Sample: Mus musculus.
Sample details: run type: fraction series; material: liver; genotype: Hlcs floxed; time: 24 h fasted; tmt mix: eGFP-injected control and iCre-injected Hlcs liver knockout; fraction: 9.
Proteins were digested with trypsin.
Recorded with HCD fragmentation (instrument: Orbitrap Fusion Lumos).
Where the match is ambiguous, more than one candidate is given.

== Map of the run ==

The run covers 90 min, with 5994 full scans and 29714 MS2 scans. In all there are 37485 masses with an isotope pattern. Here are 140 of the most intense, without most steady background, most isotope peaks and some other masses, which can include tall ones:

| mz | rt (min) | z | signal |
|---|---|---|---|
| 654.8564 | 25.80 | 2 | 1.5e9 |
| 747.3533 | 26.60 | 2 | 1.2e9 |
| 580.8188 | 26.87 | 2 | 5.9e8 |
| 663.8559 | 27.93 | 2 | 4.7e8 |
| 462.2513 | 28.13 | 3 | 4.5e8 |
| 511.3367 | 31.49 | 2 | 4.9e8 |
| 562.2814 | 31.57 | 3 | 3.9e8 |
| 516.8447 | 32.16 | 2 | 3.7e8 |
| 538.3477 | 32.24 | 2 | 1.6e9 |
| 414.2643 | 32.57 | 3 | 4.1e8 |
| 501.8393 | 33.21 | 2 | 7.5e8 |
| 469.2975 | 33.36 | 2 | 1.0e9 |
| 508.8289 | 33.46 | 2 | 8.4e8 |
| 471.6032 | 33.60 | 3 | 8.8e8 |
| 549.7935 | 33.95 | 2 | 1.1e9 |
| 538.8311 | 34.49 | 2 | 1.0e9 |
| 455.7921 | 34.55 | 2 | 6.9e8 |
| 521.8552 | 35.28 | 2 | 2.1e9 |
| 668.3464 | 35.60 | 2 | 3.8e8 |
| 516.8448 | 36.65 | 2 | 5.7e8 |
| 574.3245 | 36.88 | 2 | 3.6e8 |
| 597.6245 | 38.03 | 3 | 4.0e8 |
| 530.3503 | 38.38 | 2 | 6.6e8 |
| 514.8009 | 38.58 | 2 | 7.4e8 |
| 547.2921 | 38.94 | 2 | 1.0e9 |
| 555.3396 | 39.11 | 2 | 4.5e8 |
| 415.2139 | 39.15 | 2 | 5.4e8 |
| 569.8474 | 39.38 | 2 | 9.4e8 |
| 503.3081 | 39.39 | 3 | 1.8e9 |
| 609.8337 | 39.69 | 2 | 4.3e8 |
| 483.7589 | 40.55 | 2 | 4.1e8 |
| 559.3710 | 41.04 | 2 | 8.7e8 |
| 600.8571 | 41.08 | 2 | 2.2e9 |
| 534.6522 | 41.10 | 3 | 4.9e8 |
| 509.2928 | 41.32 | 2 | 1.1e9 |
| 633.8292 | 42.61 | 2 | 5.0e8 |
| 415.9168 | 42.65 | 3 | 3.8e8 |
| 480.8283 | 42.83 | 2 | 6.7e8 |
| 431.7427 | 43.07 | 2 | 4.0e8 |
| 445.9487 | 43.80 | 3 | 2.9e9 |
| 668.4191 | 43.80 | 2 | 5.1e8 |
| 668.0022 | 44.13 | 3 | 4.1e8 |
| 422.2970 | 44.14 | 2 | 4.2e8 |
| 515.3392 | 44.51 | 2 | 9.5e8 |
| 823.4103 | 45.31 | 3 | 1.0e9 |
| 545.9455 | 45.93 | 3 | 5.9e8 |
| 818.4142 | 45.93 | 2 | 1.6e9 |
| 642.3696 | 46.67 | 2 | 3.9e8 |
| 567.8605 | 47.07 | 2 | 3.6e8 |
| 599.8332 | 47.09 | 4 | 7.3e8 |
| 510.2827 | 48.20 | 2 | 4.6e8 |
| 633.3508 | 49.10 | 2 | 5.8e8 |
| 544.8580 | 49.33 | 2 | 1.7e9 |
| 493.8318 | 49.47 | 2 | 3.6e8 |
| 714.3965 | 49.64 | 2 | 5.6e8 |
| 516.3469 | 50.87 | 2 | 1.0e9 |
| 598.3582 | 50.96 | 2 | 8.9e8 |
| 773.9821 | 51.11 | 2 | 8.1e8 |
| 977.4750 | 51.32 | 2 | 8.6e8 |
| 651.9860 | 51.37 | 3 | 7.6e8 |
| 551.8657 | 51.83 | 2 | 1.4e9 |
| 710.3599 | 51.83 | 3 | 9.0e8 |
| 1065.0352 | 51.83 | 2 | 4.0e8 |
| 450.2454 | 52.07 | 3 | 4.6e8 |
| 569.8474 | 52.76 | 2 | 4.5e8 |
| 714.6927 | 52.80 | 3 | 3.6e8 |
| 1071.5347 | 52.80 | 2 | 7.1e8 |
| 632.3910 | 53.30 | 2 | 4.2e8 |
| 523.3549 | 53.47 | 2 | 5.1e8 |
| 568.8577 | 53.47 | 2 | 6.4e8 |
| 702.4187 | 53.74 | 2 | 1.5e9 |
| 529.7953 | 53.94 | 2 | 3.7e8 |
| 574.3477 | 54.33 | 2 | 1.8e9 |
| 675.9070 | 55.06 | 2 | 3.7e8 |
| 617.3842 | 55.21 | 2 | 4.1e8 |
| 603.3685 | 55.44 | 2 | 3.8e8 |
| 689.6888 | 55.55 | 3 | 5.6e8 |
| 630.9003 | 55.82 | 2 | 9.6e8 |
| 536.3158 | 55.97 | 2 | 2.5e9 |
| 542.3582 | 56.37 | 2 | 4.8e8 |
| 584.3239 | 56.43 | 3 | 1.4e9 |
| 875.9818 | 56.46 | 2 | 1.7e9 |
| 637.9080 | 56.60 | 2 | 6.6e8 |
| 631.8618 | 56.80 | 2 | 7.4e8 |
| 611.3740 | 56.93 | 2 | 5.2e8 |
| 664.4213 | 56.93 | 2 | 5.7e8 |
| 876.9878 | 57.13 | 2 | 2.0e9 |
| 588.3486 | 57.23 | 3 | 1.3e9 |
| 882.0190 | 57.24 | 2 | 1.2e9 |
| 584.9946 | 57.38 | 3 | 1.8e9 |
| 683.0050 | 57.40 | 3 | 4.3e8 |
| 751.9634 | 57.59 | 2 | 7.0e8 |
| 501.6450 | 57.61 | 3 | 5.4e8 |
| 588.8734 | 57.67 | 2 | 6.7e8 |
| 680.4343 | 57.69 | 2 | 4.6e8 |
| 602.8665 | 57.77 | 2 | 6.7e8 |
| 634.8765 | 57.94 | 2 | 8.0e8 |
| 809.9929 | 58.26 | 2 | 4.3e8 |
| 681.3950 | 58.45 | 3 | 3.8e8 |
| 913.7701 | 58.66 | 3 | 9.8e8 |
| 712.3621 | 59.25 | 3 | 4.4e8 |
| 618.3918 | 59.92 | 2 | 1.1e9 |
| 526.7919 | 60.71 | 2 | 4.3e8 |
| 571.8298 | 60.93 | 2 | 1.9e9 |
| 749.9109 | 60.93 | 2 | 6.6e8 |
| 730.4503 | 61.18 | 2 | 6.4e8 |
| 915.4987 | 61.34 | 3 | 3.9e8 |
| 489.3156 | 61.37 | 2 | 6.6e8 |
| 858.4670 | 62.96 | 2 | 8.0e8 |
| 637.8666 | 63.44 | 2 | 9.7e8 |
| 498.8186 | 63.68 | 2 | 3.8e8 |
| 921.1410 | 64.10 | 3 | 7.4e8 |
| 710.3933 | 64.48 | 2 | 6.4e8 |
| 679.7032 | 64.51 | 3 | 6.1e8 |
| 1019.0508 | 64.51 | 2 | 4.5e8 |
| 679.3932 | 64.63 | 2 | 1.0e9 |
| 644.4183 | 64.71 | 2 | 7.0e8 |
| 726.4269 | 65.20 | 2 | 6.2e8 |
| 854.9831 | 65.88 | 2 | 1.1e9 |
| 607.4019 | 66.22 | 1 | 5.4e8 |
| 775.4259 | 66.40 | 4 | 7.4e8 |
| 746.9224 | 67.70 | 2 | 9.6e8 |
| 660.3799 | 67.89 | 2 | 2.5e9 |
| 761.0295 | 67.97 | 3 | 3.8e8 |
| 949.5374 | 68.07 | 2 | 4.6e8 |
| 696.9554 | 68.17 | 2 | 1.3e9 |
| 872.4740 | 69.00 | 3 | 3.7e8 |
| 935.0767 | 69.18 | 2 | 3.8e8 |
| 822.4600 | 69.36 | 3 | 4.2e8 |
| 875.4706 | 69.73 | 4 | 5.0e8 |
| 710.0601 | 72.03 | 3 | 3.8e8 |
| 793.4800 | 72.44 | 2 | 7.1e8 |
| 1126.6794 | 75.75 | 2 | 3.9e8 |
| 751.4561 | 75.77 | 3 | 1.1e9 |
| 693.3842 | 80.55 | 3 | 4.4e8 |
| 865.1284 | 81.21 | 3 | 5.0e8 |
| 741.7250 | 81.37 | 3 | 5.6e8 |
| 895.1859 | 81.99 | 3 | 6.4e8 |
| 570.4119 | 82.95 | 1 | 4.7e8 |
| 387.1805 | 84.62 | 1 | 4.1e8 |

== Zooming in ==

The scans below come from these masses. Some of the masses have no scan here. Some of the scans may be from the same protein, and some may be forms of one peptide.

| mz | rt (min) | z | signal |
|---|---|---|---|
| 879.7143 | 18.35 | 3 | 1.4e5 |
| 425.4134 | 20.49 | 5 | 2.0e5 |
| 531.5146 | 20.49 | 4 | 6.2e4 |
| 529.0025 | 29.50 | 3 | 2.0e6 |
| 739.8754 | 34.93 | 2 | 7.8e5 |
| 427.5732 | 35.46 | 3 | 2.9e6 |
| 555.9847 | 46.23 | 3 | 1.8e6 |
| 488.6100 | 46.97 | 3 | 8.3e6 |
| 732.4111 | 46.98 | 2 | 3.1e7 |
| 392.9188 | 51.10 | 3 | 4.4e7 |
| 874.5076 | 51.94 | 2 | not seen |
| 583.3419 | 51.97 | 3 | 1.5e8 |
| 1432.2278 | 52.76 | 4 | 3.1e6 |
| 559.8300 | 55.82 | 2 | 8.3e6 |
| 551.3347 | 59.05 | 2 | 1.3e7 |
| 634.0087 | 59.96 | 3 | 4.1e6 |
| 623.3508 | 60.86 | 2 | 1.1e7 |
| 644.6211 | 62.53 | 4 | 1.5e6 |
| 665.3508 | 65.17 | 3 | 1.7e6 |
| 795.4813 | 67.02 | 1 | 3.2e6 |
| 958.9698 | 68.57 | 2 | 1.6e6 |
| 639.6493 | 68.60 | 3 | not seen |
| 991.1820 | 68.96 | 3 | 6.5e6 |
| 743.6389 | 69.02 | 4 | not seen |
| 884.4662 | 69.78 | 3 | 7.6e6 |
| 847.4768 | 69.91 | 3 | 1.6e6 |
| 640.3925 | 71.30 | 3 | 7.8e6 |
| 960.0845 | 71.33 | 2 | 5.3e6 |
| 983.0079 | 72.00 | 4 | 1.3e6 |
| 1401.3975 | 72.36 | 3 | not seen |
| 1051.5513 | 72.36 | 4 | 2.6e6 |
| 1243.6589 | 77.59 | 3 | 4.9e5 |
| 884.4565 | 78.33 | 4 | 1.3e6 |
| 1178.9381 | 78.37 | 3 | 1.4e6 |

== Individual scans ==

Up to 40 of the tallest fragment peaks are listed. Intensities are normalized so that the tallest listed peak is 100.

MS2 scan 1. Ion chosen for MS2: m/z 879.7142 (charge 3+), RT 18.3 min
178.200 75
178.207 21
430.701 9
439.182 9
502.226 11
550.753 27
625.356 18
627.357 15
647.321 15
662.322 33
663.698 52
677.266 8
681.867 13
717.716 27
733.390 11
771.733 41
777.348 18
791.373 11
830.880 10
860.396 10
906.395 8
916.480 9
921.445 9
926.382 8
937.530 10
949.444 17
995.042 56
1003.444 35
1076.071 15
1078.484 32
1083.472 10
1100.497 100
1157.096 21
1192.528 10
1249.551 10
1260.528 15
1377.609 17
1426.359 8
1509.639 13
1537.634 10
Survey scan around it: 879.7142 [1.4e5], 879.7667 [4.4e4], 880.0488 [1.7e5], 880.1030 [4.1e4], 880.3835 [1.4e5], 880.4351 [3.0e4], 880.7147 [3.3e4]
Assigned peaks:
y7+: 662.322
y8+ +D: 777.348
y9+ +E: 906.395
y10+ +P: 1003.444
y10++: 502.226
y11+ +P: 1100.497
y11++: 550.753
y12+ +C(cam): 1260.528
b4+: 647.321
b6+ +SG: 791.373
b8+ +SA: 949.444
b9+ +E: 1078.484
b10+ +N: 1192.528
b11+ +G: 1249.551
b12+ +Q: 1377.609
b13+ +C(cam): 1537.634
y11-NH3+: 1083.472
b7-H2O+: 860.396
a8+: 921.445
a13+: 1509.639
PPED internal: 439.182
Peptide call: (tmt)-QSSDSGSAENGQC(cam)PPEDSSAGANR
Confidence in the match: almost certain
Could also be: none
Source protein: Zinc phosphodiesterase ELAC protein 2 (Elac2, Q80Y81)

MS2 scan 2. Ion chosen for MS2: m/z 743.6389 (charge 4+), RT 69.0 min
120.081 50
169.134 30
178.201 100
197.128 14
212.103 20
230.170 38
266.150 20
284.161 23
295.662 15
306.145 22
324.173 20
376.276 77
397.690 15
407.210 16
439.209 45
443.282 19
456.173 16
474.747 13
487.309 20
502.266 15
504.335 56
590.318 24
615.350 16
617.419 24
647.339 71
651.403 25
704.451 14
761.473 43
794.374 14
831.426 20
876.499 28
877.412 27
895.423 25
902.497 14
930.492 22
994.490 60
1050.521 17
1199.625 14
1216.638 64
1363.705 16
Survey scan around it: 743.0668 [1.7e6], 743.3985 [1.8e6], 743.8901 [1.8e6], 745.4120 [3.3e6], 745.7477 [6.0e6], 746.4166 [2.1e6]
Assigned peaks:
y1+ +K(tmt): 376.276
y2+ +Q: 504.335
y3+ +L: 617.419
y4+ +S: 704.451
y5+ +G: 761.473
y6+ +D: 876.499
y9+ +PNE: 1216.638
y10+ +F: 1363.705
b3+ +(tmt)-GVG: 443.282
b4+ +M(ox): 590.318
b5+ +G: 647.339
b6+ +M(ox): 794.374
b7+ +T: 895.423
b8+ +V: 994.490
y2-NH3+: 487.309
b7-CH4SO+: 831.426
b7-H2O+: 877.412
b8-CH4SO+: 930.492
VP-CO internal: 169.134
VP internal: 197.128
PN internal: 212.103
PVS-H2O internal: 266.150
PVS internal: 284.161
SFA internal: 306.145
PNED internal: 456.173
PVSFA internal: 502.266
PVSFAL internal: 615.350
imm. F: 120.081
whole tag: 230.170
Peptide call: (tmt)-GVGM(ox)GM(ox)TVPVSFALFPNEDGSLQK(tmt)
Confidence in the match: almost certain
Could also be: none
Source protein: Heme-binding protein 1 (Hebp1, Q9R257)

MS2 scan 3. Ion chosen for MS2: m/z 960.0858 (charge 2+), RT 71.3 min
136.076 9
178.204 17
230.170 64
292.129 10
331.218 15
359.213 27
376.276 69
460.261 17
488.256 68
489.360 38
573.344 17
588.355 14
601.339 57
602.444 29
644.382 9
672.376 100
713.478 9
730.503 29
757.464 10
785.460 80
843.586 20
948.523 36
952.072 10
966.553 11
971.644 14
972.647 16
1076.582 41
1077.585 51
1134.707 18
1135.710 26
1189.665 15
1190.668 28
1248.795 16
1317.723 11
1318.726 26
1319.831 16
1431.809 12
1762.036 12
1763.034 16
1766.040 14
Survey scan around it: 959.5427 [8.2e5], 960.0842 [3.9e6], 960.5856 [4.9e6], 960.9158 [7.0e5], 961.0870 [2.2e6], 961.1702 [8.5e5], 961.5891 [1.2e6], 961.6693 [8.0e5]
Assigned peaks:
y1+ +K(tmt): 376.276
y2+ +L: 489.360
y3+ +L: 602.444
y4+ +Q: 730.503
y5+ +I: 843.586
y6+ +Q: 971.644
y7+ +Y: 1134.707
b1+ +(tmt)-E: 359.213
b2+ +E: 488.256
b3+ +L: 601.339
b4+ +A: 672.376
b5+ +L: 785.460
b6+ +Y: 948.523
b7+ +Q: 1076.582
b8+ +I: 1189.665
b9+ +Q: 1317.723
y4-NH3+: 713.478
a1+: 331.218
a2+: 460.261
a3+: 573.344
a4+: 644.382
a5+: 757.464
YQ internal: 292.129
imm. Y: 136.076
whole tag: 230.170
y6+ isotope: 972.647
b7+ isotope: 1077.585
Peptide call: (tmt)-EELALYQIQLLK(tmt)
Confidence in the match: almost certain
Could also be: none
Source protein: Bifunctional coenzyme A synthase (Coasy, Q9DBL7)

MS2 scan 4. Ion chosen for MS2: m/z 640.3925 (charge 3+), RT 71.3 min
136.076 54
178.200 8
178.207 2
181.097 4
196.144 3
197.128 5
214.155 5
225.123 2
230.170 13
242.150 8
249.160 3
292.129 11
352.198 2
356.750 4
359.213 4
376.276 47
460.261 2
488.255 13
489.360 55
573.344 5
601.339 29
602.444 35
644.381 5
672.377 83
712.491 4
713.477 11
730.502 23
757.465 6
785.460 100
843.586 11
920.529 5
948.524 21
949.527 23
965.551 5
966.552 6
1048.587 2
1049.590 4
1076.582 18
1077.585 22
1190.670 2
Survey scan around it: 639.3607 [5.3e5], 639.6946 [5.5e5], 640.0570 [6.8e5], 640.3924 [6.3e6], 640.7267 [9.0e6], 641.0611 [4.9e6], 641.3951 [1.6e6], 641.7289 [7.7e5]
Same neutral mass as scan 3, in a different charge state and at about the same time. The peaks in common include scan 3's b5+, b6+, b7+, y1+, y2+, y3+, y4+ and y5+.
Assigned peaks:
y1+ +K(tmt): 376.276
y2+ +L: 489.360
y3+ +L: 602.444
y4+ +Q: 730.502
y5+ +I: 843.586
b1+ +(tmt)-E: 359.213
b2+ +E: 488.255
b3+ +L: 601.339
b4+ +A: 672.377
b5+ +L: 785.460
b6+ +Y: 948.524
b7+ +Q: 1076.582
y4-H2O+: 712.491
y4-NH3+: 713.477
a2+: 460.261
a3+: 573.344
a4+: 644.381
a5+: 757.465
a6+: 920.529
a7+: 1048.587
QI-CO internal: 214.155
QI internal: 242.150
YQ internal: 292.129
imm. Y: 136.076
whole tag: 230.170
b6+ isotope: 949.527
b7+ isotope: 1077.585
Peptide call: (tmt)-EELALYQIQLLK(tmt)
Confidence in the match: almost certain
Could also be: none
Source protein: Bifunctional coenzyme A synthase (Coasy, Q9DBL7)

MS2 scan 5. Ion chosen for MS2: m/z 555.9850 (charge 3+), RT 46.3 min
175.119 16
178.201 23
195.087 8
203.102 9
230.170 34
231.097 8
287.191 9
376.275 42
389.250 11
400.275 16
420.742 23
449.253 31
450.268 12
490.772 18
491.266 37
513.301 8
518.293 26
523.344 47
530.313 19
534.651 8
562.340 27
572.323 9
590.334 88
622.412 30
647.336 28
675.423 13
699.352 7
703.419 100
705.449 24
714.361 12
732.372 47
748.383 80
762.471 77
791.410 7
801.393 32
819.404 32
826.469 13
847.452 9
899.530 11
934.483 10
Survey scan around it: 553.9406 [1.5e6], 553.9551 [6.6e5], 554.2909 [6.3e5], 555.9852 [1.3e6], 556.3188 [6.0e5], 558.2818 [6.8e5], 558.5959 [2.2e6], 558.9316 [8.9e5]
Assigned peaks:
y1+ +K(tmt): 376.275
y2+ +F: 523.344
y3+ +V: 622.412
y5+ +GM(ox): 826.469
b3+ +(tmt)-SSS: 491.266
b4+ +V: 590.334
b5+ +L: 703.419
b6++ +H: 420.742
b7++ +G: 449.253
y4-CH4SO+: 705.449
y5-CH4SO+: 762.471
y6-CH4SO+: 899.530
b4-H2O+: 572.323
a4+: 562.340
a5+: 675.423
prec-CH4SO+++: 534.651
whole tag: 230.170
Peptide call: (tmt)-SSSVLHGM(ox)VFK(tmt)
Confidence in the match: almost certain
Could also be: none
Source protein: T-complex protein 1 subunit theta (Cct8, P42932)

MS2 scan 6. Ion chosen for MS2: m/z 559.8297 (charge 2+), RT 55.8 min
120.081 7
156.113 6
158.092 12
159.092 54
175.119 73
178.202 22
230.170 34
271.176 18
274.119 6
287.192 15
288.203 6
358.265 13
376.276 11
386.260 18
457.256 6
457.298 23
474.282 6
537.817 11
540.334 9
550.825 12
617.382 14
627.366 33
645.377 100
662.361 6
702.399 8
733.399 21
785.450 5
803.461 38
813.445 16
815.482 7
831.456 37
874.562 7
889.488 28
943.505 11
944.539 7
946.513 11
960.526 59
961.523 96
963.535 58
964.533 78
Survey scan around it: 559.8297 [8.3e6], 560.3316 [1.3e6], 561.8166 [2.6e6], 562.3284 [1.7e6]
Assigned peaks:
y1+ +R: 175.119
y2+ +L: 288.203
y3+ +W: 474.282
y5+ +TS: 662.361
y6+ +A: 733.399
b1+ +(tmt)-G: 287.192
b2+ +V: 386.260
b3+ +A: 457.298
b5+ +TS: 645.377
b6+ +W: 831.456
b7+ +L: 944.539
y1-NH3+: 158.092
y2-NH3+: 271.176
y3-NH3+: 457.256
b4-H2O+: 540.334
b5-H2O+: 627.366
b6-H2O+: 813.445
a2+: 358.265
a5+: 617.382
a6+: 803.461
prec-H2O++: 550.825
SW internal: 274.119
imm. W: 159.092
whole tag: 230.170
Peptide call: (tmt)-GVATSWLR
Confidence in the match: almost certain
Could also be: none
Source protein: NADPH--cytochrome P450 reductase (Por, P37040)

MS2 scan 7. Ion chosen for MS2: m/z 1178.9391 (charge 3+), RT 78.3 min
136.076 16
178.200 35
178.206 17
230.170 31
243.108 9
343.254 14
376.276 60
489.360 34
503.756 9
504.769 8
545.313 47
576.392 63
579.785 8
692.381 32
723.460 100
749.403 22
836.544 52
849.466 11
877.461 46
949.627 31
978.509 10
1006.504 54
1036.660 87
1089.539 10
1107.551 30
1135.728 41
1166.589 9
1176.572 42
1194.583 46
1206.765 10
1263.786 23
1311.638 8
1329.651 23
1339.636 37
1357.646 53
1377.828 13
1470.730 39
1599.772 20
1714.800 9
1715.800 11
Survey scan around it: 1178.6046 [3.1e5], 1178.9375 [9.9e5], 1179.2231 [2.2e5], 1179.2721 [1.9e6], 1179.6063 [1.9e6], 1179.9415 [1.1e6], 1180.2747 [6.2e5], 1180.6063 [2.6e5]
Assigned peaks:
y1+ +K(tmt): 376.276
y2+ +L: 489.360
y3+ +S: 576.392
y4+ +F: 723.460
y5+ +I: 836.544
y6+ +L: 949.627
y7+ +S: 1036.660
y8+ +V: 1135.728
y9+ +A: 1206.765
y10+ +G: 1263.786
y11+ +N: 1377.828
b1+ +(tmt)-L: 343.254
b3+ +SD: 545.313
b4+ +F: 692.381
b5+ +G: 749.403
b6+ +Q: 877.461
b7+ +E: 1006.504
b8+ +T: 1107.551
b9+ +S: 1194.583
b10+ +Y: 1357.646
b11+ +I: 1470.730
b12+ +E: 1599.772
b13+ +D: 1714.800
b8-H2O+: 1089.539
b9-H2O+: 1176.572
b10-H2O+: 1339.636
a6+: 849.466
a7+: 978.509
a9+: 1166.589
a10+: 1329.651
NQ internal: 243.108
imm. Y: 136.076
whole tag: 230.170
b13+ isotope: 1715.800
Peptide call: (tmt)-LSDFGQETSYIEDNSNQNGAVSLIFSLK(tmt)
Confidence in the match: almost certain
Could also be: none
Source protein: Phenylalanine-4-hydroxylase (Pah, P16331)

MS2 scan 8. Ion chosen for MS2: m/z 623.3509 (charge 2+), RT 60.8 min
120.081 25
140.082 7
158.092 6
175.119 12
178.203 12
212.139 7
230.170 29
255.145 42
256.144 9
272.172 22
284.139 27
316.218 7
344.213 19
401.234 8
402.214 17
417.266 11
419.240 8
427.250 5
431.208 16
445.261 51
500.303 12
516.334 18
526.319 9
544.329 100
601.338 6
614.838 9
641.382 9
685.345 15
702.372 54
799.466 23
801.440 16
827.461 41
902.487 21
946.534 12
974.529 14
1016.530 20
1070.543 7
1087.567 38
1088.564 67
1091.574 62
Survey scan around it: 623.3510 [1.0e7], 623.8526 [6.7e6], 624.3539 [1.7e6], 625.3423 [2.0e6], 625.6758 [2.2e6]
Assigned peaks:
y1+ +R: 175.119
y2+ +P: 272.172
y3+ +F: 419.240
y5+ +PW: 702.372
y6+ +V: 801.440
y7+ +T: 902.487
b1+ +(tmt)-N: 344.213
b2+ +T: 445.261
b3+ +V: 544.329
b4+ +P: 641.382
b5+ +W: 827.461
b6+ +F: 974.529
y1-NH3+: 158.092
y2-NH3+: 255.145
y3-NH3+: 402.214
y5-NH3+: 685.345
b2-H2O+: 427.250
b3-H2O+: 526.319
a1+: 316.218
a2+: 417.266
a3+: 516.334
a5+: 799.466
a6+: 946.534
prec-NH3++: 614.838
PW-CO internal: 256.144
PW internal: 284.139
PWF internal: 431.208
imm. F: 120.081
whole tag: 230.170
Peptide call: (tmt)-NTVPWFPR
Confidence in the match: almost certain
Could also be: none
Source protein: Phenylalanine-4-hydroxylase (Pah, P16331)

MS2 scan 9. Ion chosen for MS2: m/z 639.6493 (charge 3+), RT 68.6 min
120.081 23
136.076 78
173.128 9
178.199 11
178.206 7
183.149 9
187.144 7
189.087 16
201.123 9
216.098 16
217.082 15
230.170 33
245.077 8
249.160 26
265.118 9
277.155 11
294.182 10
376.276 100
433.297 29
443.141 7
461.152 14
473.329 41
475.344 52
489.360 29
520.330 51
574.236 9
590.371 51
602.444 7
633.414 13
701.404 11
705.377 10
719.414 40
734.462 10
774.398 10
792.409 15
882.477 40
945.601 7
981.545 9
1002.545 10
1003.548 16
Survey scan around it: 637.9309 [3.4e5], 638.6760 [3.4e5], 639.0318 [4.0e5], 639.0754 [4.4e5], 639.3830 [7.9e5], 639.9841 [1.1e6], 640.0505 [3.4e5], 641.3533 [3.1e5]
Assigned peaks:
y1+ +K(tmt): 376.276
y2+ +V: 475.344
y3+ +D: 590.371
y4+ +E: 719.414
y5+ +Y: 882.477
y6+ +V: 981.545
b2+ +SE: 217.082
b4+ +ED: 461.152
b5+ +L: 574.236
y4-H2O+: 701.404
b4-H2O+: 443.141
a2+: 189.087
SQ internal: 216.098
ED internal: 245.077
imm. F: 120.081
imm. Y: 136.076
whole tag: 230.170
Peptide call: SEEDLFSQVYEDVK(tmt)
Confidence in the match: almost certain
Could also be: none
Source protein: Nicotinamide riboside kinase 1 (Nmrk1, Q91W63)

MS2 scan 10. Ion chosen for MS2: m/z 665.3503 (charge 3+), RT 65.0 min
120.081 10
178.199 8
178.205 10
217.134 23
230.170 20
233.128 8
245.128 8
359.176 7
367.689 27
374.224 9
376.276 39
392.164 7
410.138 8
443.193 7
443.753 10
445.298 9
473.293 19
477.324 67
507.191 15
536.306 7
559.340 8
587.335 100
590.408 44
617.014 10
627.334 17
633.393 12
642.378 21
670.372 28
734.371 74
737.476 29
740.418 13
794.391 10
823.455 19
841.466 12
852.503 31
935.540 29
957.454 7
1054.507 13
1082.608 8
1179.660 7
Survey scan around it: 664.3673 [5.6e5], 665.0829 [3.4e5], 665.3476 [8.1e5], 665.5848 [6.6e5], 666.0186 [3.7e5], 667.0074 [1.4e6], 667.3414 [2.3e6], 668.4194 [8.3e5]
Assigned peaks:
y1+ +K(tmt): 376.276
y2+ +C(cam): 536.306
y4+ +EE: 794.391
y5+ +Y: 957.454
y6+ +P: 1054.507
b3+ +(tmt)-SYF: 627.334
b4+ +L: 740.418
b5+ +T: 841.466
b5-H2O+: 823.455
imm. F: 120.081
whole tag: 230.170
Peptide call: (tmt)-SYFLTVPYEEC(cam)K(tmt)
Confidence in the match: almost certain
Could also be: none
Source protein: Nicotinamide riboside kinase 1 (Nmrk1, Q91W63)

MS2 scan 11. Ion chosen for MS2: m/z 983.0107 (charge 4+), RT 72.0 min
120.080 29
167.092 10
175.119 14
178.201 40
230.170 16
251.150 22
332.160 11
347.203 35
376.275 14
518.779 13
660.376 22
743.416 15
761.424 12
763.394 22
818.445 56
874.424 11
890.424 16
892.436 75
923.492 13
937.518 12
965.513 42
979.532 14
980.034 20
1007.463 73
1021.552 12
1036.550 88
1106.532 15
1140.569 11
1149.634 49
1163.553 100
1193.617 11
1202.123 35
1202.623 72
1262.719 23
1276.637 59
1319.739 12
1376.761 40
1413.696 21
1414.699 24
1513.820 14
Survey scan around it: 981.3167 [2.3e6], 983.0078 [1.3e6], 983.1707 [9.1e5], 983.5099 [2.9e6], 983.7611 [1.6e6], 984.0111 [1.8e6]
Assigned peaks:
y1+ +R: 175.119
y3+ +TA: 347.203
y7+: 763.394
y8+ +E: 892.436
y9+ +N(deam): 1007.463
y10+ +V: 1106.532
y11+ +G: 1163.553
y12+ +L: 1276.637
y13+ +H: 1413.696
b4+: 660.376
b5+ +T: 761.424
b6+ +G: 818.445
b7+ +F: 965.513
b8+ +A: 1036.550
b9+ +L: 1149.634
b10+ +L: 1262.719
b11+ +G: 1319.739
b12+ +G: 1376.761
b13+ +H: 1513.820
b17++: 979.532
b21++: 1202.123
y8-H2O+: 874.424
b5-H2O+: 743.416
b21-NH3++: 1193.617
a7+: 937.518
IH internal: 251.150
PSF internal: 332.160
imm. F: 120.080
whole tag: 230.170
b17++ isotope: 980.034
b21++ isotope: 1202.623
y13+ isotope: 1414.699
Peptide call: (tmt)-LSTETGFALLGGHPSFLTTQDIHLGVN(deam)ESLTDTAR
Confidence in the match: almost certain
Could also be: none
Source protein: Ornithine transcarbamylase, mitochondrial (Otc, P11725)

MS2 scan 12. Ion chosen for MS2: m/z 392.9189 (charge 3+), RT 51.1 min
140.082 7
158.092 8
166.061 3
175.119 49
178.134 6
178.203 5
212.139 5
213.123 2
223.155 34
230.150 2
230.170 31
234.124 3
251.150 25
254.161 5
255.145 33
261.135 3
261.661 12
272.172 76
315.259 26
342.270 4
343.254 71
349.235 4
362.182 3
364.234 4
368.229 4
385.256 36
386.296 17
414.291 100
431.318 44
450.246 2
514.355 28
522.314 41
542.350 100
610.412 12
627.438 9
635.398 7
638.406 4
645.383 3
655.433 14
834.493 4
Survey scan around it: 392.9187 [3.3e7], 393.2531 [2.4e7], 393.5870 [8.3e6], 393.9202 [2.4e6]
Assigned peaks:
y1+ +R: 175.119
y2+ +P: 272.172
y3+ +I: 385.256
y4+ +H: 522.314
y4++: 261.661
y5+ +I: 635.398
y7+ +AQ: 834.493
b1+ +(tmt)-L: 343.254
b2+ +A: 414.291
b3+ +Q: 542.350
b4+ +I: 655.433
y1-NH3+: 158.092
y2-H2O+: 254.161
y2-NH3+: 255.145
y3-NH3+: 368.229
b4-NH3+: 638.406
a1+: 315.259
a2+: 386.296
a3+: 514.355
a4+: 627.438
IH-CO internal: 223.155
IH internal: 251.150
IHI internal: 364.234
AQIH internal: 450.246
whole tag: 230.170
Peptide call: (tmt)-LAQIHIPR
Confidence in the match: almost certain
Could also be: none
Source protein: Alpha-1-antitrypsin 1-5 (Serpina1e, Q00898)

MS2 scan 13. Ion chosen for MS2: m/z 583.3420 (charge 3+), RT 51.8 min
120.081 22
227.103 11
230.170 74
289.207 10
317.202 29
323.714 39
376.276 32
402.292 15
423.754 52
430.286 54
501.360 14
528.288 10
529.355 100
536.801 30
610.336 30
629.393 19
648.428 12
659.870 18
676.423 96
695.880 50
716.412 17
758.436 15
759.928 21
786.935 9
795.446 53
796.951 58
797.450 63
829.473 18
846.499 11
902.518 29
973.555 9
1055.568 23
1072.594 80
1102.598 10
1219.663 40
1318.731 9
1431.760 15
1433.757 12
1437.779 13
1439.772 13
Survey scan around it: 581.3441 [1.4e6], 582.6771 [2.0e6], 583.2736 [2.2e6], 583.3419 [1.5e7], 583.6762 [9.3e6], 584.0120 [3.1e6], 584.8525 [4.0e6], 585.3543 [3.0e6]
Assigned peaks:
y1+ +K(tmt): 376.276
y3++ +NR: 323.714
y5+ +AE: 846.499
y5++: 423.754
y7+ +PE: 1072.594
y7++: 536.801
y8+ +F: 1219.663
y8++: 610.336
y9+ +V: 1318.731
y9++: 659.870
y10++ +L: 716.412
b1+ +(tmt)-S: 317.202
b2+ +L: 430.286
b3+ +V: 529.355
b4+ +F: 676.423
b6+ +PE: 902.518
b7+ +A: 973.555
b8+ +E: 1102.598
y3-NH3+: 629.393
y4-NH3+: 758.436
y5-NH3+: 829.473
y7-NH3+: 1055.568
y7-NH3++: 528.288
a1+: 289.207
a2+: 402.292
a3+: 501.360
a4+: 648.428
PE internal: 227.103
imm. F: 120.081
whole tag: 230.170
Peptide call: (tmt)-SLVFPEAENRK(tmt)
Confidence in the match: almost certain
Could also be: none
Source protein: Ornithine transcarbamylase, mitochondrial (Otc, P11725)

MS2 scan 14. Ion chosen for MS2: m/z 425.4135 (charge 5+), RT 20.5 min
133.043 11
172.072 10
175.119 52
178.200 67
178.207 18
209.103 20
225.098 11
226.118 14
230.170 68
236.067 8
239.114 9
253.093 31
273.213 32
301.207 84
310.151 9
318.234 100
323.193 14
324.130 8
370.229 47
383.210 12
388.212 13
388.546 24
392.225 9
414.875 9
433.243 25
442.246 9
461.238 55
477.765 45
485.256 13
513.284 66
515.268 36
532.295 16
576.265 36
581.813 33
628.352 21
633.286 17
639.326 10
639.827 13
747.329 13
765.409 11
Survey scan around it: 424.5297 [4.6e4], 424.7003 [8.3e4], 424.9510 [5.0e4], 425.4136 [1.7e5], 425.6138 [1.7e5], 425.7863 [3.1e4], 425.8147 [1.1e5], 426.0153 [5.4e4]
Assigned peaks:
y1+ +R: 175.119
y4+ +SNR: 532.295
y5++ +I: 323.193
y7++ +TH: 442.246
y8++ +A: 477.765
y9++ +A: 513.284
y10++ +H: 581.813
y10+++: 388.212
y11++ +D: 639.326
b1+ +(tmt)-A: 301.207
b2+ +C(cam): 461.238
b3+ +D: 576.265
b4+ +G: 633.286
b5+ +N: 747.329
y4-NH3+: 515.268
y5-NH3+: 628.352
y6-NH3+: 765.409
y6-NH3++: 383.210
a1+: 273.213
a2+: 433.243
GN internal: 172.072
HA internal: 209.103
DH-CO internal: 225.098
TH internal: 239.114
DH internal: 253.093
ATH internal: 310.151
DHA internal: 324.130
imm. C(cam): 133.043
whole tag: 230.170
y11++ isotope: 639.827
Peptide call: (tmt)-AC(cam)DGNVDHAATHISNRR
Confidence in the match: almost certain
Could also be: none
Source protein: NEDD8 ultimate buster 1 (Nub1, P54729)

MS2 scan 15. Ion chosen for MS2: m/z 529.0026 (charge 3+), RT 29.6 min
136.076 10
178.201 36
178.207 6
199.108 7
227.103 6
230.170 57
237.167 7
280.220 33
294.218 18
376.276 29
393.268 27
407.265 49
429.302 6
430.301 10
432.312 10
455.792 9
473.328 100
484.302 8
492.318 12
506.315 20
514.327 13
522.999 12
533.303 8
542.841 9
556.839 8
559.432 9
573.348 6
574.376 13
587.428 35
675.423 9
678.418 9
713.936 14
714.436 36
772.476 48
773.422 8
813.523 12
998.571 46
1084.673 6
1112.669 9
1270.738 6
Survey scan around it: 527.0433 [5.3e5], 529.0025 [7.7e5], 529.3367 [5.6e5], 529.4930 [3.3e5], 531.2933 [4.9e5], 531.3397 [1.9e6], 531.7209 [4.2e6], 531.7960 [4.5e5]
Assigned peaks:
y1+ +K(tmt): 376.276
y2+ +P: 473.328
y2++: 237.167
y3+ +T: 574.376
y4+ +T: 675.423
y5+ +P: 772.476
y7+ +PE: 998.571
b1+ +(tmt)-K(tmt): 587.428
b1++: 294.218
b3+ +PE: 813.523
b3++: 407.265
b4++ +P: 455.792
b5++ +T: 506.315
b6+ +T: 1112.669
b6++: 556.839
a1+: 559.432
a6+: 1084.673
prec-H2O+++: 522.999
PT internal: 199.108
PE internal: 227.103
whole tag: 230.170
Peptide call: (tmt)-K(tmt)PEPTTPK(tmt)
Confidence in the match: almost certain
Could also be: none
Source protein: Proteoglycan 4 (Prg4, Q9JM99)

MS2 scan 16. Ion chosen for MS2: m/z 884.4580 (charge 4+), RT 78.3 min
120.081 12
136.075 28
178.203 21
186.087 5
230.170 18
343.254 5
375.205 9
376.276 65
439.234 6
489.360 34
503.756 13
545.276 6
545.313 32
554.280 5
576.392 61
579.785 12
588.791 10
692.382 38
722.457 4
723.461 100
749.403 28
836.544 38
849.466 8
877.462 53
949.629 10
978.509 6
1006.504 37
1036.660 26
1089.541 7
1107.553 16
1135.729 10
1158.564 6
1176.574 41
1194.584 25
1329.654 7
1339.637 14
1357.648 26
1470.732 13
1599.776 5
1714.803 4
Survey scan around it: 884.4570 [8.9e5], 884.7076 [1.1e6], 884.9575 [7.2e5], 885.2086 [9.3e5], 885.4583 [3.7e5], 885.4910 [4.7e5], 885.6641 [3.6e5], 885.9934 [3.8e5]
Same neutral mass as scan 7, in a different charge state and at about the same time. Shared peaks include scan 7's y1+, y2+, y3+, y4+, y5+, y6+, y7+ and y8+.
Assigned peaks:
y1+ +K(tmt): 376.276
y2+ +L: 489.360
y3+ +S: 576.392
y4+ +F: 723.461
y5+ +I: 836.544
y6+ +L: 949.629
y7+ +S: 1036.660
y8+ +V: 1135.729
b1+ +(tmt)-L: 343.254
b3+ +SD: 545.313
b4+ +F: 692.382
b5+ +G: 749.403
b6+ +Q: 877.462
b7+ +E: 1006.504
b8+ +T: 1107.553
b9+ +S: 1194.584
b10+ +Y: 1357.648
b11+ +I: 1470.732
b12+ +E: 1599.776
b13+ +D: 1714.803
b8-H2O+: 1089.541
b9-H2O+: 1176.574
b10-H2O+: 1339.637
a6+: 849.466
a7+: 978.509
a10+: 1329.654
GQ internal: 186.087
imm. F: 120.081
imm. Y: 136.075
whole tag: 230.170
Peptide call: (tmt)-LSDFGQETSYIEDNSNQNGAVSLIFSLK(tmt)
Confidence in the match: almost certain
Could also be: none
Source protein: Phenylalanine-4-hydroxylase (Pah, P16331)

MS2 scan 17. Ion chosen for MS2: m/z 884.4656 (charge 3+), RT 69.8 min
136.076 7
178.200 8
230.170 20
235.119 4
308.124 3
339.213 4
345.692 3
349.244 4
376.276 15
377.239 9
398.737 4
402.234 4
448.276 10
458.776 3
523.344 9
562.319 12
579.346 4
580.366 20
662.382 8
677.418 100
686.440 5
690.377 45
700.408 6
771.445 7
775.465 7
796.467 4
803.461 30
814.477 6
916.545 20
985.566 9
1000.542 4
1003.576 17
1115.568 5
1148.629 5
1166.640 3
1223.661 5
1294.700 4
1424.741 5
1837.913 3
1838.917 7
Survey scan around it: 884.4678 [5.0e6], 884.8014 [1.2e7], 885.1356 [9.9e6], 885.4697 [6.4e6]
Assigned peaks:
y1+ +K(tmt): 376.276
y2+ +F: 523.344
y3+ +G: 580.366
y4+ +P: 677.418
y4++: 339.213
y5+ +H: 814.477
y7+ +AD: 1000.542
y8+ +D: 1115.568
b1+ +(tmt)-F: 377.239
b2+ +A: 448.276
b3+ +N: 562.319
b4+ +Q: 690.377
b5+ +I: 803.461
b6+ +L: 916.545
b7+ +S: 1003.576
b8+ +Y: 1166.640
b9+ +G: 1223.661
b10+ +A: 1294.700
b15+: 1837.913
b7-H2O+: 985.566
b8-H2O+: 1148.629
a1+: 349.244
a4+: 662.382
a5+: 775.465
HP internal: 235.119
SYG internal: 308.124
imm. Y: 136.076
whole tag: 230.170
b15+ isotope: 1838.917
Peptide call: (tmt)-FANQILSYGAELDADHPGFK(tmt)
Confidence in the match: almost certain
Could also be: none
Source protein: Phenylalanine-4-hydroxylase (Pah, P16331)

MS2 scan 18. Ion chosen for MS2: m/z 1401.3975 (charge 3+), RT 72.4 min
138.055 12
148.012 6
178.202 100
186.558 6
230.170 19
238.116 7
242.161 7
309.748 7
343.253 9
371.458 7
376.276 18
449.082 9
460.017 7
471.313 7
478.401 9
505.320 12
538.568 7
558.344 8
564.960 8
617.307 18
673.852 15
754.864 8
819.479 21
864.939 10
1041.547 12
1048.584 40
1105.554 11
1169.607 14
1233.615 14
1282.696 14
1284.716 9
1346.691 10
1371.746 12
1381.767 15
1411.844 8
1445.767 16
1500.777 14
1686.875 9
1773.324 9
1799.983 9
Assigned peaks:
y1+ +K(tmt): 376.276
y2+ +E: 505.320
y5+ +SQV: 819.479
y7+ +TQ: 1048.584
y9+ +HV: 1284.716
y10+ +S: 1371.746
y11+ +E: 1500.777
y12+ +W: 1686.875
b1+ +(tmt)-L: 343.253
b2+ +Q: 471.313
b3+ +S: 558.344
b8+: 1105.554
b9+ +Q: 1233.615
b10+ +L: 1346.691
b11+ +V: 1445.767
b9-CH4SO+: 1169.607
b10-CH4SO+: 1282.696
b11-CH4SO+: 1381.767
whole tag: 230.170
Peptide call: (tmt)-LQSQM(ox)SGQQLVEQSNVVLSTLWESHVTQSQVEK(tmt)
Confidence in the match: almost certain
Could also be: none
Source protein: Bifunctional coenzyme A synthase (Coasy, Q9DBL7)

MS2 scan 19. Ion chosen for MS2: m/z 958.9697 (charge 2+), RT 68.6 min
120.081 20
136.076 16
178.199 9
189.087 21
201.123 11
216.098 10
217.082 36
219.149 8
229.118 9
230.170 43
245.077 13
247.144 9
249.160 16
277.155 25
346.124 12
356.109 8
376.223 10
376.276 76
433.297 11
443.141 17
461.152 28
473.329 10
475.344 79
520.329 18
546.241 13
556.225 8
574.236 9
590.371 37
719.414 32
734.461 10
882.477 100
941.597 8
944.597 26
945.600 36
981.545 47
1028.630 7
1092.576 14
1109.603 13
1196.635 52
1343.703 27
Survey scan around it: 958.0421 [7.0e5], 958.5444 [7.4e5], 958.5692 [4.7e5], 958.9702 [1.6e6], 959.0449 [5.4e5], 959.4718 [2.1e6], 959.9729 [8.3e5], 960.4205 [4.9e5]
The same neutral mass as scan 9, at another charge and at about the same time. The peaks in common include scan 9's b4+, b5+, y1+, y2+, y3+, y4+, y5+ and y6+.
Assigned peaks:
y1+ +K(tmt): 376.276
y2+ +V: 475.344
y3+ +D: 590.371
y4+ +E: 719.414
y5+ +Y: 882.477
y6+ +V: 981.545
y7+ +Q: 1109.603
y8+ +S: 1196.635
y9+ +F: 1343.703
b2+ +SE: 217.082
b3+ +E: 346.124
b4+ +D: 461.152
b5+ +L: 574.236
y7-NH3+: 1092.576
b4-H2O+: 443.141
b5-H2O+: 556.225
a2+: 189.087
a5+: 546.241
DL-CO internal: 201.123
SQ internal: 216.098
DL internal: 229.118
ED internal: 245.077
imm. F: 120.081
imm. Y: 136.076
whole tag: 230.170
Peptide call: SEEDLFSQVYEDVK(tmt)
Confidence in the match: almost certain
Could also be: none
Source protein: Nicotinamide riboside kinase 1 (Nmrk1, Q91W63)

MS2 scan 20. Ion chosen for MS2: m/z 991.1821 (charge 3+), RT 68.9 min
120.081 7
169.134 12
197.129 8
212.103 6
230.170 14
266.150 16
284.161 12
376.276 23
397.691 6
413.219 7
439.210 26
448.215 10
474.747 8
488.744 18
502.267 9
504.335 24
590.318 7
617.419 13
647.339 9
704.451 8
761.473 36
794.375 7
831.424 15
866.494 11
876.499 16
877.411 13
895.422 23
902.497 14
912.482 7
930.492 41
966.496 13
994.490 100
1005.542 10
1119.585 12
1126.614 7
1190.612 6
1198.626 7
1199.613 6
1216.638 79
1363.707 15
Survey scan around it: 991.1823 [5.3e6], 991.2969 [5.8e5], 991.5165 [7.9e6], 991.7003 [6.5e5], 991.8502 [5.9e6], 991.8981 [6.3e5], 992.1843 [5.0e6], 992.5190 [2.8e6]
Same neutral mass as scan 2, in a different charge state and at about the same time. The peaks in common include that scan's y1+, y2+, y3+, y4+, y5+, y6+, y9+ and y10+.
Assigned peaks:
y1+ +K(tmt): 376.276
y2+ +Q: 504.335
y3+ +L: 617.419
y4+ +S: 704.451
y5+ +G: 761.473
y6+ +D: 876.499
y7+ +E: 1005.542
y8+ +N: 1119.585
y9+ +P: 1216.638
y10+ +F: 1363.707
b4+: 590.318
b5+ +G: 647.339
b6+ +M(ox): 794.375
b7+ +T: 895.422
b8+ +V: 994.490
b10+ +PV: 1190.612
y9-H2O+: 1198.626
y9-NH3+: 1199.613
b7-CH4SO+: 831.424
b7-H2O+: 877.411
b8-CH4SO+: 930.492
b10-CH4SO+: 1126.614
a8+: 966.496
VP-CO internal: 169.134
VP internal: 197.129
PN internal: 212.103
PVS-H2O internal: 266.150
PVS internal: 284.161
PVSFA internal: 502.267
imm. F: 120.081
whole tag: 230.170
Peptide call: (tmt)-GVGM(ox)GM(ox)TVPVSFALFPNEDGSLQK(tmt)
Confidence in the match: almost certain
Could also be: none
Source protein: Heme-binding protein 1 (Hebp1, Q9R257)

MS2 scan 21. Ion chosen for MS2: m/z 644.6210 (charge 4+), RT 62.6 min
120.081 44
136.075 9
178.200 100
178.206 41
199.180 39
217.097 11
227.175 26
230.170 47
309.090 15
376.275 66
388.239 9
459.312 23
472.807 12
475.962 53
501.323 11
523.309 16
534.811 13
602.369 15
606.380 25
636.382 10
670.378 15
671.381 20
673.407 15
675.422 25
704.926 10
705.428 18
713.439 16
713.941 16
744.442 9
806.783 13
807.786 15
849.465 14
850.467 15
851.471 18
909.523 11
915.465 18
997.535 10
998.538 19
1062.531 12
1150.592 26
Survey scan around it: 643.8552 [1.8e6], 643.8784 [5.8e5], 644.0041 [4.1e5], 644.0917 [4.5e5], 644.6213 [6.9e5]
Assigned peaks:
y1+ +K(tmt): 376.275
y6++: 472.807
y10++: 713.439
y10+++: 475.962
b2+ +(tmt)-GT: 388.239
b3+ +I: 501.323
b4+ +T: 602.369
b5+ +A: 673.407
b6+ +A: 744.442
b10+: 1150.592
y10-NH3++: 704.926
imm. F: 120.081
whole tag: 230.170
y10++ isotope: 713.941
Peptide call: (tmt)-GTITAASGFDPLRDAEVLRK(tmt)
Confidence in the match: highly likely
Could also be: none
Source protein: Annexin A11 (Anxa11, P97384)

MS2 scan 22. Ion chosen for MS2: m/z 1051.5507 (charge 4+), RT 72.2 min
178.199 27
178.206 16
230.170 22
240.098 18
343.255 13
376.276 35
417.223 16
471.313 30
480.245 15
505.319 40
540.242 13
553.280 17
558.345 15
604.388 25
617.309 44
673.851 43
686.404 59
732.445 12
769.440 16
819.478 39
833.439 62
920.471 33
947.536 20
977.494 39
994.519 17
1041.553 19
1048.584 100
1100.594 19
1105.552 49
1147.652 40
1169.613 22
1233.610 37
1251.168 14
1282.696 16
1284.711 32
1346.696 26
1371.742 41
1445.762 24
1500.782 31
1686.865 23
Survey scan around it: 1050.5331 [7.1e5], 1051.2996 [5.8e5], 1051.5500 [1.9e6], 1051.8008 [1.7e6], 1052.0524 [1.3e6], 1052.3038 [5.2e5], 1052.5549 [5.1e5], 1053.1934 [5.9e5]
Assigned peaks:
y1+ +K(tmt): 376.276
y2+ +E: 505.319
y3+ +V: 604.388
y4+ +Q: 732.445
y5+ +S: 819.478
y6+ +Q: 947.536
y7+ +T: 1048.584
y8+ +V: 1147.652
y9+ +H: 1284.711
y10+ +S: 1371.742
y11+ +E: 1500.782
y12+ +W: 1686.865
y15++ +STL: 994.519
y17++ +VL: 1100.594
b1+ +(tmt)-L: 343.255
b2+ +Q: 471.313
b3+ +S: 558.345
b4+ +Q: 686.404
b5+ +M(ox): 833.439
b6+ +S: 920.471
b7+ +G: 977.494
b8+ +Q: 1105.552
b9+ +Q: 1233.610
b10+ +L: 1346.696
b11+ +V: 1445.762
b5-CH4SO+: 769.440
b8-CH4SO+: 1041.553
b9-CH4SO+: 1169.613
b10-CH4SO+: 1282.696
whole tag: 230.170
Peptide call: (tmt)-LQSQM(ox)SGQQLVEQSNVVLSTLWESHVTQSQVEK(tmt) as its M+1 isotope
Confidence in the match: highly likely
Could also be: none
Source protein: Bifunctional coenzyme A synthase (Coasy, Q9DBL7)

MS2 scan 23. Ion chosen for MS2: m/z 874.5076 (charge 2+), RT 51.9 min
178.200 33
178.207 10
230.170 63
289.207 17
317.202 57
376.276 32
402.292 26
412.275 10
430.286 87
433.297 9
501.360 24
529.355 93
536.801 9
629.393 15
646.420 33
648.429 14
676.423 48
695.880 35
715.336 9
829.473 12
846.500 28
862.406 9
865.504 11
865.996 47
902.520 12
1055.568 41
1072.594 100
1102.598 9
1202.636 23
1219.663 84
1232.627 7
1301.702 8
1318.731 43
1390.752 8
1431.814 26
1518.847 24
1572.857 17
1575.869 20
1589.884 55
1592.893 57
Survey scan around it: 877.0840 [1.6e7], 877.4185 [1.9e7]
Same neutral mass as scan 13, in a different charge state and at about the same time. The peaks in common include scan 13's b6+, b8+, y1+, y5+, y7+, y7++, y8+ and y9+.
Assigned peaks:
y1+ +K(tmt): 376.276
y3+ +NR: 646.420
y5+ +AE: 846.500
y7+ +PE: 1072.594
y7++: 536.801
y8+ +F: 1219.663
y9+ +V: 1318.731
y10+ +L: 1431.814
b1+ +(tmt)-S: 317.202
b2+ +L: 430.286
b3+ +V: 529.355
b4+ +F: 676.423
b6+ +PE: 902.520
b8+ +AE: 1102.598
y3-NH3+: 629.393
y5-NH3+: 829.473
y7-NH3+: 1055.568
y8-NH3+: 1202.636
y9-NH3+: 1301.702
b2-H2O+: 412.275
a1+: 289.207
a2+: 402.292
a3+: 501.360
a4+: 648.429
prec-H2O++: 865.504
prec-NH3++: 865.996
whole tag: 230.170
Peptide call: (tmt)-SLVFPEAENRK(tmt)
Confidence in the match: almost certain
Could also be: none
Source protein: Ornithine transcarbamylase, mitochondrial (Otc, P11725)

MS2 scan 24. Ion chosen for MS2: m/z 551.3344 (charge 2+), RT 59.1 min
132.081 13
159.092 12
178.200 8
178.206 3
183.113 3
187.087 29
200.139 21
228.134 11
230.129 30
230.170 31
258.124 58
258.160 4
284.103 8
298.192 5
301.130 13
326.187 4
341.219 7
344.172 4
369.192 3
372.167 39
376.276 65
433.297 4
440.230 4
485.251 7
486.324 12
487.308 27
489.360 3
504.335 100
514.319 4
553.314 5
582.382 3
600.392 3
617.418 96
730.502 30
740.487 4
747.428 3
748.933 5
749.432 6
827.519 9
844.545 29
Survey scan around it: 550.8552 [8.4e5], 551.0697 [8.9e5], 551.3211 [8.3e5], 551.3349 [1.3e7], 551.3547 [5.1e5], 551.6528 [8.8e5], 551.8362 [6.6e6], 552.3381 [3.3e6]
Assigned peaks:
y1+ +K(tmt): 376.276
y2+ +Q: 504.335
y3+ +L: 617.418
y4+ +L: 730.502
y5+ +N: 844.545
b2+ +AW: 258.124
b3+ +N: 372.167
b4+ +L: 485.251
y2-H2O+: 486.324
y2-NH3+: 487.308
y3-NH3+: 600.392
y5-NH3+: 827.519
a2+: 230.129
a3+: 344.172
NL-CO internal: 200.139
NL internal: 228.134
WN internal: 301.130
NLL internal: 341.219
imm. W: 159.092
whole tag: 230.170
Peptide call: AWNLLQK(tmt)
Confidence in the match: almost certain
Could also be: none
Source protein: Bifunctional coenzyme A synthase (Coasy, Q9DBL7)

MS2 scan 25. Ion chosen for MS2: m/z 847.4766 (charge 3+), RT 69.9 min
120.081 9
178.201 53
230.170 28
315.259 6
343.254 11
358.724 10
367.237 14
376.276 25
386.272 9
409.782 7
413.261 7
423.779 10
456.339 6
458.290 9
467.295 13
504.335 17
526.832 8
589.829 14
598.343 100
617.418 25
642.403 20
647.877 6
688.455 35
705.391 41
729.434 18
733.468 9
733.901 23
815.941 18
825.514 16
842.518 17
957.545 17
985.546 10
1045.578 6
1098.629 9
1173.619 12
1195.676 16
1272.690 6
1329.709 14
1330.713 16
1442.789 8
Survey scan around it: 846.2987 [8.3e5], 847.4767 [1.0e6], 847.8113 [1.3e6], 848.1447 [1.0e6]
Assigned peaks:
y1+ +K(tmt): 376.276
y2+ +Q: 504.335
y3+ +L: 617.418
y4+ +A: 688.455
y5+ +H: 825.514
y5++: 413.261
y6+ +C(cam): 985.546
y7+ +L: 1098.629
b1+ +(tmt)-I: 343.254
b2+ +L: 456.339
b4+ +AD: 642.403
b5+ +S: 729.434
b6+ +I: 842.518
b7+ +N(deam): 957.545
b9+ +SE: 1173.619
b10+ +V: 1272.690
b11+ +G: 1329.709
b12+ +I: 1442.789
a1+: 315.259
whole tag: 230.170
b11+ isotope: 1330.713
Peptide call: (tmt)-ILADSIN(deam)SEVGILC(cam)HALQK(tmt)
Confidence in the match: almost certain
Could also be: none
Source protein: Phenylalanine-4-hydroxylase (Pah, P16331)

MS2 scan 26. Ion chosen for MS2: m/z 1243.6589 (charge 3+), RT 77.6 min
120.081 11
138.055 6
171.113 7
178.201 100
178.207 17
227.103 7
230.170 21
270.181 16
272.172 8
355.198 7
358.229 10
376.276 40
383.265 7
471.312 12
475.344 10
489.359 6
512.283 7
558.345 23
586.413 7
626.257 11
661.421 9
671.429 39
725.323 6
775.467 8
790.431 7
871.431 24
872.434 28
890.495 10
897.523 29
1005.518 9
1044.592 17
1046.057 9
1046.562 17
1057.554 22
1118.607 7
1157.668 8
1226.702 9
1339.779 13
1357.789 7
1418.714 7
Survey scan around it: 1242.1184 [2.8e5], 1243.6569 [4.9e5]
Assigned peaks:
y1+ +K(tmt): 376.276
y2+ +V: 475.344
y3+ +W: 661.421
y4+ +N: 775.467
y5+ +D: 890.495
y6+ +D: 1005.518
y7+ +I: 1118.607
y10+ +GQD: 1418.714
b1+ +(tmt)-Q: 358.229
b2+ +L: 471.312
b3+ +S: 558.345
b4+ +L: 671.429
b6+ +PE: 897.523
b7+ +F: 1044.592
b8+ +I: 1157.668
b10+ +SL: 1357.789
b9-H2O+: 1226.702
b10-H2O+: 1339.779
PE internal: 227.103
PVGT internal: 355.198
imm. F: 120.081
whole tag: 230.170
Peptide call: (tmt)-QLSLPEFISLPVGTVENQQGQDIDDNWVK(tmt) as its M+1 isotope
Confidence in the match: almost certain
Could also be: none
Source protein: 45 kDa calcium-binding protein (Sdf4, Q61112)

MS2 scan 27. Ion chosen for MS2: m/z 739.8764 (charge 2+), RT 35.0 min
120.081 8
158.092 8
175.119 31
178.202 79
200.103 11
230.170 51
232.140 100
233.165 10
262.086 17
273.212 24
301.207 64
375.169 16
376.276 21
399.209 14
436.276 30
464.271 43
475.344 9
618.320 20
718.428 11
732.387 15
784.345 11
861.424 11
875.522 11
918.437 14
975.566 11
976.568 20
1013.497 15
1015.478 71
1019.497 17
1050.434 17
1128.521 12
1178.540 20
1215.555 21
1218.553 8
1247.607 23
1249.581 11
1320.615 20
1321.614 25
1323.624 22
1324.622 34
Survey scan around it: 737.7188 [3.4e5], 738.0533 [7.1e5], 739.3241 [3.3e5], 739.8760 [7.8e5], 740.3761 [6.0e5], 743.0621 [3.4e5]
Assigned peaks:
y1+ +R: 175.119
y2+ +G: 232.140
y6+: 618.320
y10+: 1015.478
y11+ +Y: 1178.540
b1+ +(tmt)-A: 301.207
b2+ +Y: 464.271
b5+ +PGN: 732.387
b6+ +E: 861.424
b8+ +GT: 1019.497
b10+ +ID: 1247.607
y1-NH3+: 158.092
a1+: 273.212
a2+: 436.276
whole tag: 230.170
Peptide call: (tmt)-AYPGNEGTIDGR
Confidence in the match: almost certain
Could also be: none
Source protein: Uncharacterized protein KIAA0930 homolog (Q3UE31)

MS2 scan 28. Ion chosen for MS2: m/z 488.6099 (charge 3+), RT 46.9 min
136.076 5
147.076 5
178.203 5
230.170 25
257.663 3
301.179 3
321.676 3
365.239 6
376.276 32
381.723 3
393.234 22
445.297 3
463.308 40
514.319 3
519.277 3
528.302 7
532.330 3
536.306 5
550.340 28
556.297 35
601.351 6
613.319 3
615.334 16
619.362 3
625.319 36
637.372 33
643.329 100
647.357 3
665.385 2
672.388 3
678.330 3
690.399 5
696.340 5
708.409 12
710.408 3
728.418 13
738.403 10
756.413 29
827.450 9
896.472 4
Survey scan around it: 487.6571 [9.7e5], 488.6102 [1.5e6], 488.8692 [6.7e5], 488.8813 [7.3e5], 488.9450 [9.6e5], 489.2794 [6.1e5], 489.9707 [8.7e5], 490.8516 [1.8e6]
Assigned peaks:
y1+ +K(tmt): 376.276
y2+ +S: 463.308
y3+ +S: 550.340
y4+ +S: 637.372
y5+ +A: 708.409
b1+ +(tmt)-Y: 393.234
b2+ +Y: 556.297
b3+ +S: 643.329
b4+ +I: 756.413
b5+ +A: 827.450
y2-H2O+: 445.297
y3-H2O+: 532.330
y4-H2O+: 619.362
y5-H2O+: 690.399
b3-H2O+: 625.319
b4-H2O+: 738.403
b6-H2O+: 896.472
a1+: 365.239
a2+: 528.302
a3+: 615.334
a4+: 728.418
imm. Y: 136.076
whole tag: 230.170
Peptide call: (tmt)-YYSIASSSK(tmt)
Confidence in the match: almost certain
Could also be: none
Source protein: NADPH--cytochrome P450 reductase (Por, P37040)

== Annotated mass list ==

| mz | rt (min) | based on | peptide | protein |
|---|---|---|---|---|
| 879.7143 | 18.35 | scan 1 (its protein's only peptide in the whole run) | (tmt)-QSSDSGSAENGQC(cam)PPEDSSAGANR | Elac2 (rests on one peptide) |
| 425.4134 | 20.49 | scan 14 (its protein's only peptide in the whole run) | (tmt)-AC(cam)DGNVDHAATHISNRR | Nub1 (rests on one peptide) |
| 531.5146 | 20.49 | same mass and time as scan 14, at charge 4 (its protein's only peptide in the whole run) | (tmt)-AC(cam)DGNVDHAATHISNRR | Nub1 (rests on one peptide) |
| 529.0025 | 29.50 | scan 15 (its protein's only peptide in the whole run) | (tmt)-K(tmt)PEPTTPK(tmt) | Prg4 (rests on one peptide) |
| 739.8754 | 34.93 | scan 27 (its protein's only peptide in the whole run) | (tmt)-AYPGNEGTIDGR | Uncharacterized protein KIAA0930 homolog (Q3UE31) (rests on one peptide) |
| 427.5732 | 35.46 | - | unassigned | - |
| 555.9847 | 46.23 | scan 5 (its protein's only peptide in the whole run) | (tmt)-SSSVLHGM(ox)VFK(tmt) | Cct8 (rests on one peptide) |
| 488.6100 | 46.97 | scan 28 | (tmt)-YYSIASSSK(tmt) | Por |
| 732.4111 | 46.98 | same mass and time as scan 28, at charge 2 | (tmt)-YYSIASSSK(tmt) | Por |
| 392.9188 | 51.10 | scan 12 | (tmt)-LAQIHIPR | Serpina1e |
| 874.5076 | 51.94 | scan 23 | (tmt)-SLVFPEAENRK(tmt) | Otc |
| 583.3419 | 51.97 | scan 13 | (tmt)-SLVFPEAENRK(tmt) | Otc |
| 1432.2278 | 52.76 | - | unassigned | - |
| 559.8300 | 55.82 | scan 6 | (tmt)-GVATSWLR | Por |
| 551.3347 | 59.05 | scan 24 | AWNLLQK(tmt) | Coasy |
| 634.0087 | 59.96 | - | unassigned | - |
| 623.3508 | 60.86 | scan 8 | (tmt)-NTVPWFPR | Pah |
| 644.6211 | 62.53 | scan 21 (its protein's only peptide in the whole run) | (tmt)-GTITAASGFDPLRDAEVLRK(tmt) | Anxa11 (rests on one peptide) |
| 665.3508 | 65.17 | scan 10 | (tmt)-SYFLTVPYEEC(cam)K(tmt) | Nmrk1 |
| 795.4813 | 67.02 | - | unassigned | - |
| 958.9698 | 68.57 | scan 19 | SEEDLFSQVYEDVK(tmt) | Nmrk1 |
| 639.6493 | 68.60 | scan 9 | SEEDLFSQVYEDVK(tmt) | Nmrk1 |
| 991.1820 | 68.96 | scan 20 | (tmt)-GVGM(ox)GM(ox)TVPVSFALFPNEDGSLQK(tmt) | Hebp1 |
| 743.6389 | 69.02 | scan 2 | (tmt)-GVGM(ox)GM(ox)TVPVSFALFPNEDGSLQK(tmt) | Hebp1 |
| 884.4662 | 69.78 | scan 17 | (tmt)-FANQILSYGAELDADHPGFK(tmt) | Pah |
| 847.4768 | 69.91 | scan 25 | (tmt)-ILADSIN(deam)SEVGILC(cam)HALQK(tmt) | Pah |
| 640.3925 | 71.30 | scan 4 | (tmt)-EELALYQIQLLK(tmt) | Coasy |
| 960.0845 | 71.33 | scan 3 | (tmt)-EELALYQIQLLK(tmt) | Coasy |
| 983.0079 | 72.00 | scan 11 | (tmt)-LSTETGFALLGGHPSFLTTQDIHLGVN(deam)ESLTDTAR | Otc |
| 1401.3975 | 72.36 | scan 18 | (tmt)-LQSQM(ox)SGQQLVEQSNVVLSTLWESHVTQSQVEK(tmt) | Coasy |
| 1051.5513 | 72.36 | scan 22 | (tmt)-LQSQM(ox)SGQQLVEQSNVVLSTLWESHVTQSQVEK(tmt) as its M+1 isotope | Coasy |
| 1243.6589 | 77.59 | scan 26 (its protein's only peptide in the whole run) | (tmt)-QLSLPEFISLPVGTVENQQGQDIDDNWVK(tmt) as its M+1 isotope | Sdf4 (rests on one peptide) |
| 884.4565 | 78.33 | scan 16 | (tmt)-LSDFGQETSYIEDNSNQNGAVSLIFSLK(tmt) | Pah |
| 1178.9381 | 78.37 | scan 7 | (tmt)-LSDFGQETSYIEDNSNQNGAVSLIFSLK(tmt) | Pah |

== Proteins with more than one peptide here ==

- Scans 3, 4, 18, 22 and 24: 3 peptides of Bifunctional coenzyme A synthase (Coasy, Q9DBL7). These scans cover residues 307-318 and 514-553 of its 563 residues.
- Scans 6 and 28: 2 peptides of NADPH--cytochrome P450 reductase (Por, P37040). These scans cover residues 455-463 and 488-495 of its 678 residues.
- Scans 7, 8, 16, 17 and 25: 4 peptides of Phenylalanine-4-hydroxylase (Pah, P16331). These scans cover residues 15-42, 116-123, 131-150 and 432-450 of its 453 residues.
- Scans 9, 10 and 19: 2 peptides of Nicotinamide riboside kinase 1 (Nmrk1, Q91W63). These scans cover residues 115-126 and 173-186 of its 195 residues.
- Scans 11, 13 and 23: 2 peptides of Ornithine transcarbamylase, mitochondrial (Otc, P11725). These scans cover residues 95-129 and 321-331 of its 354 residues.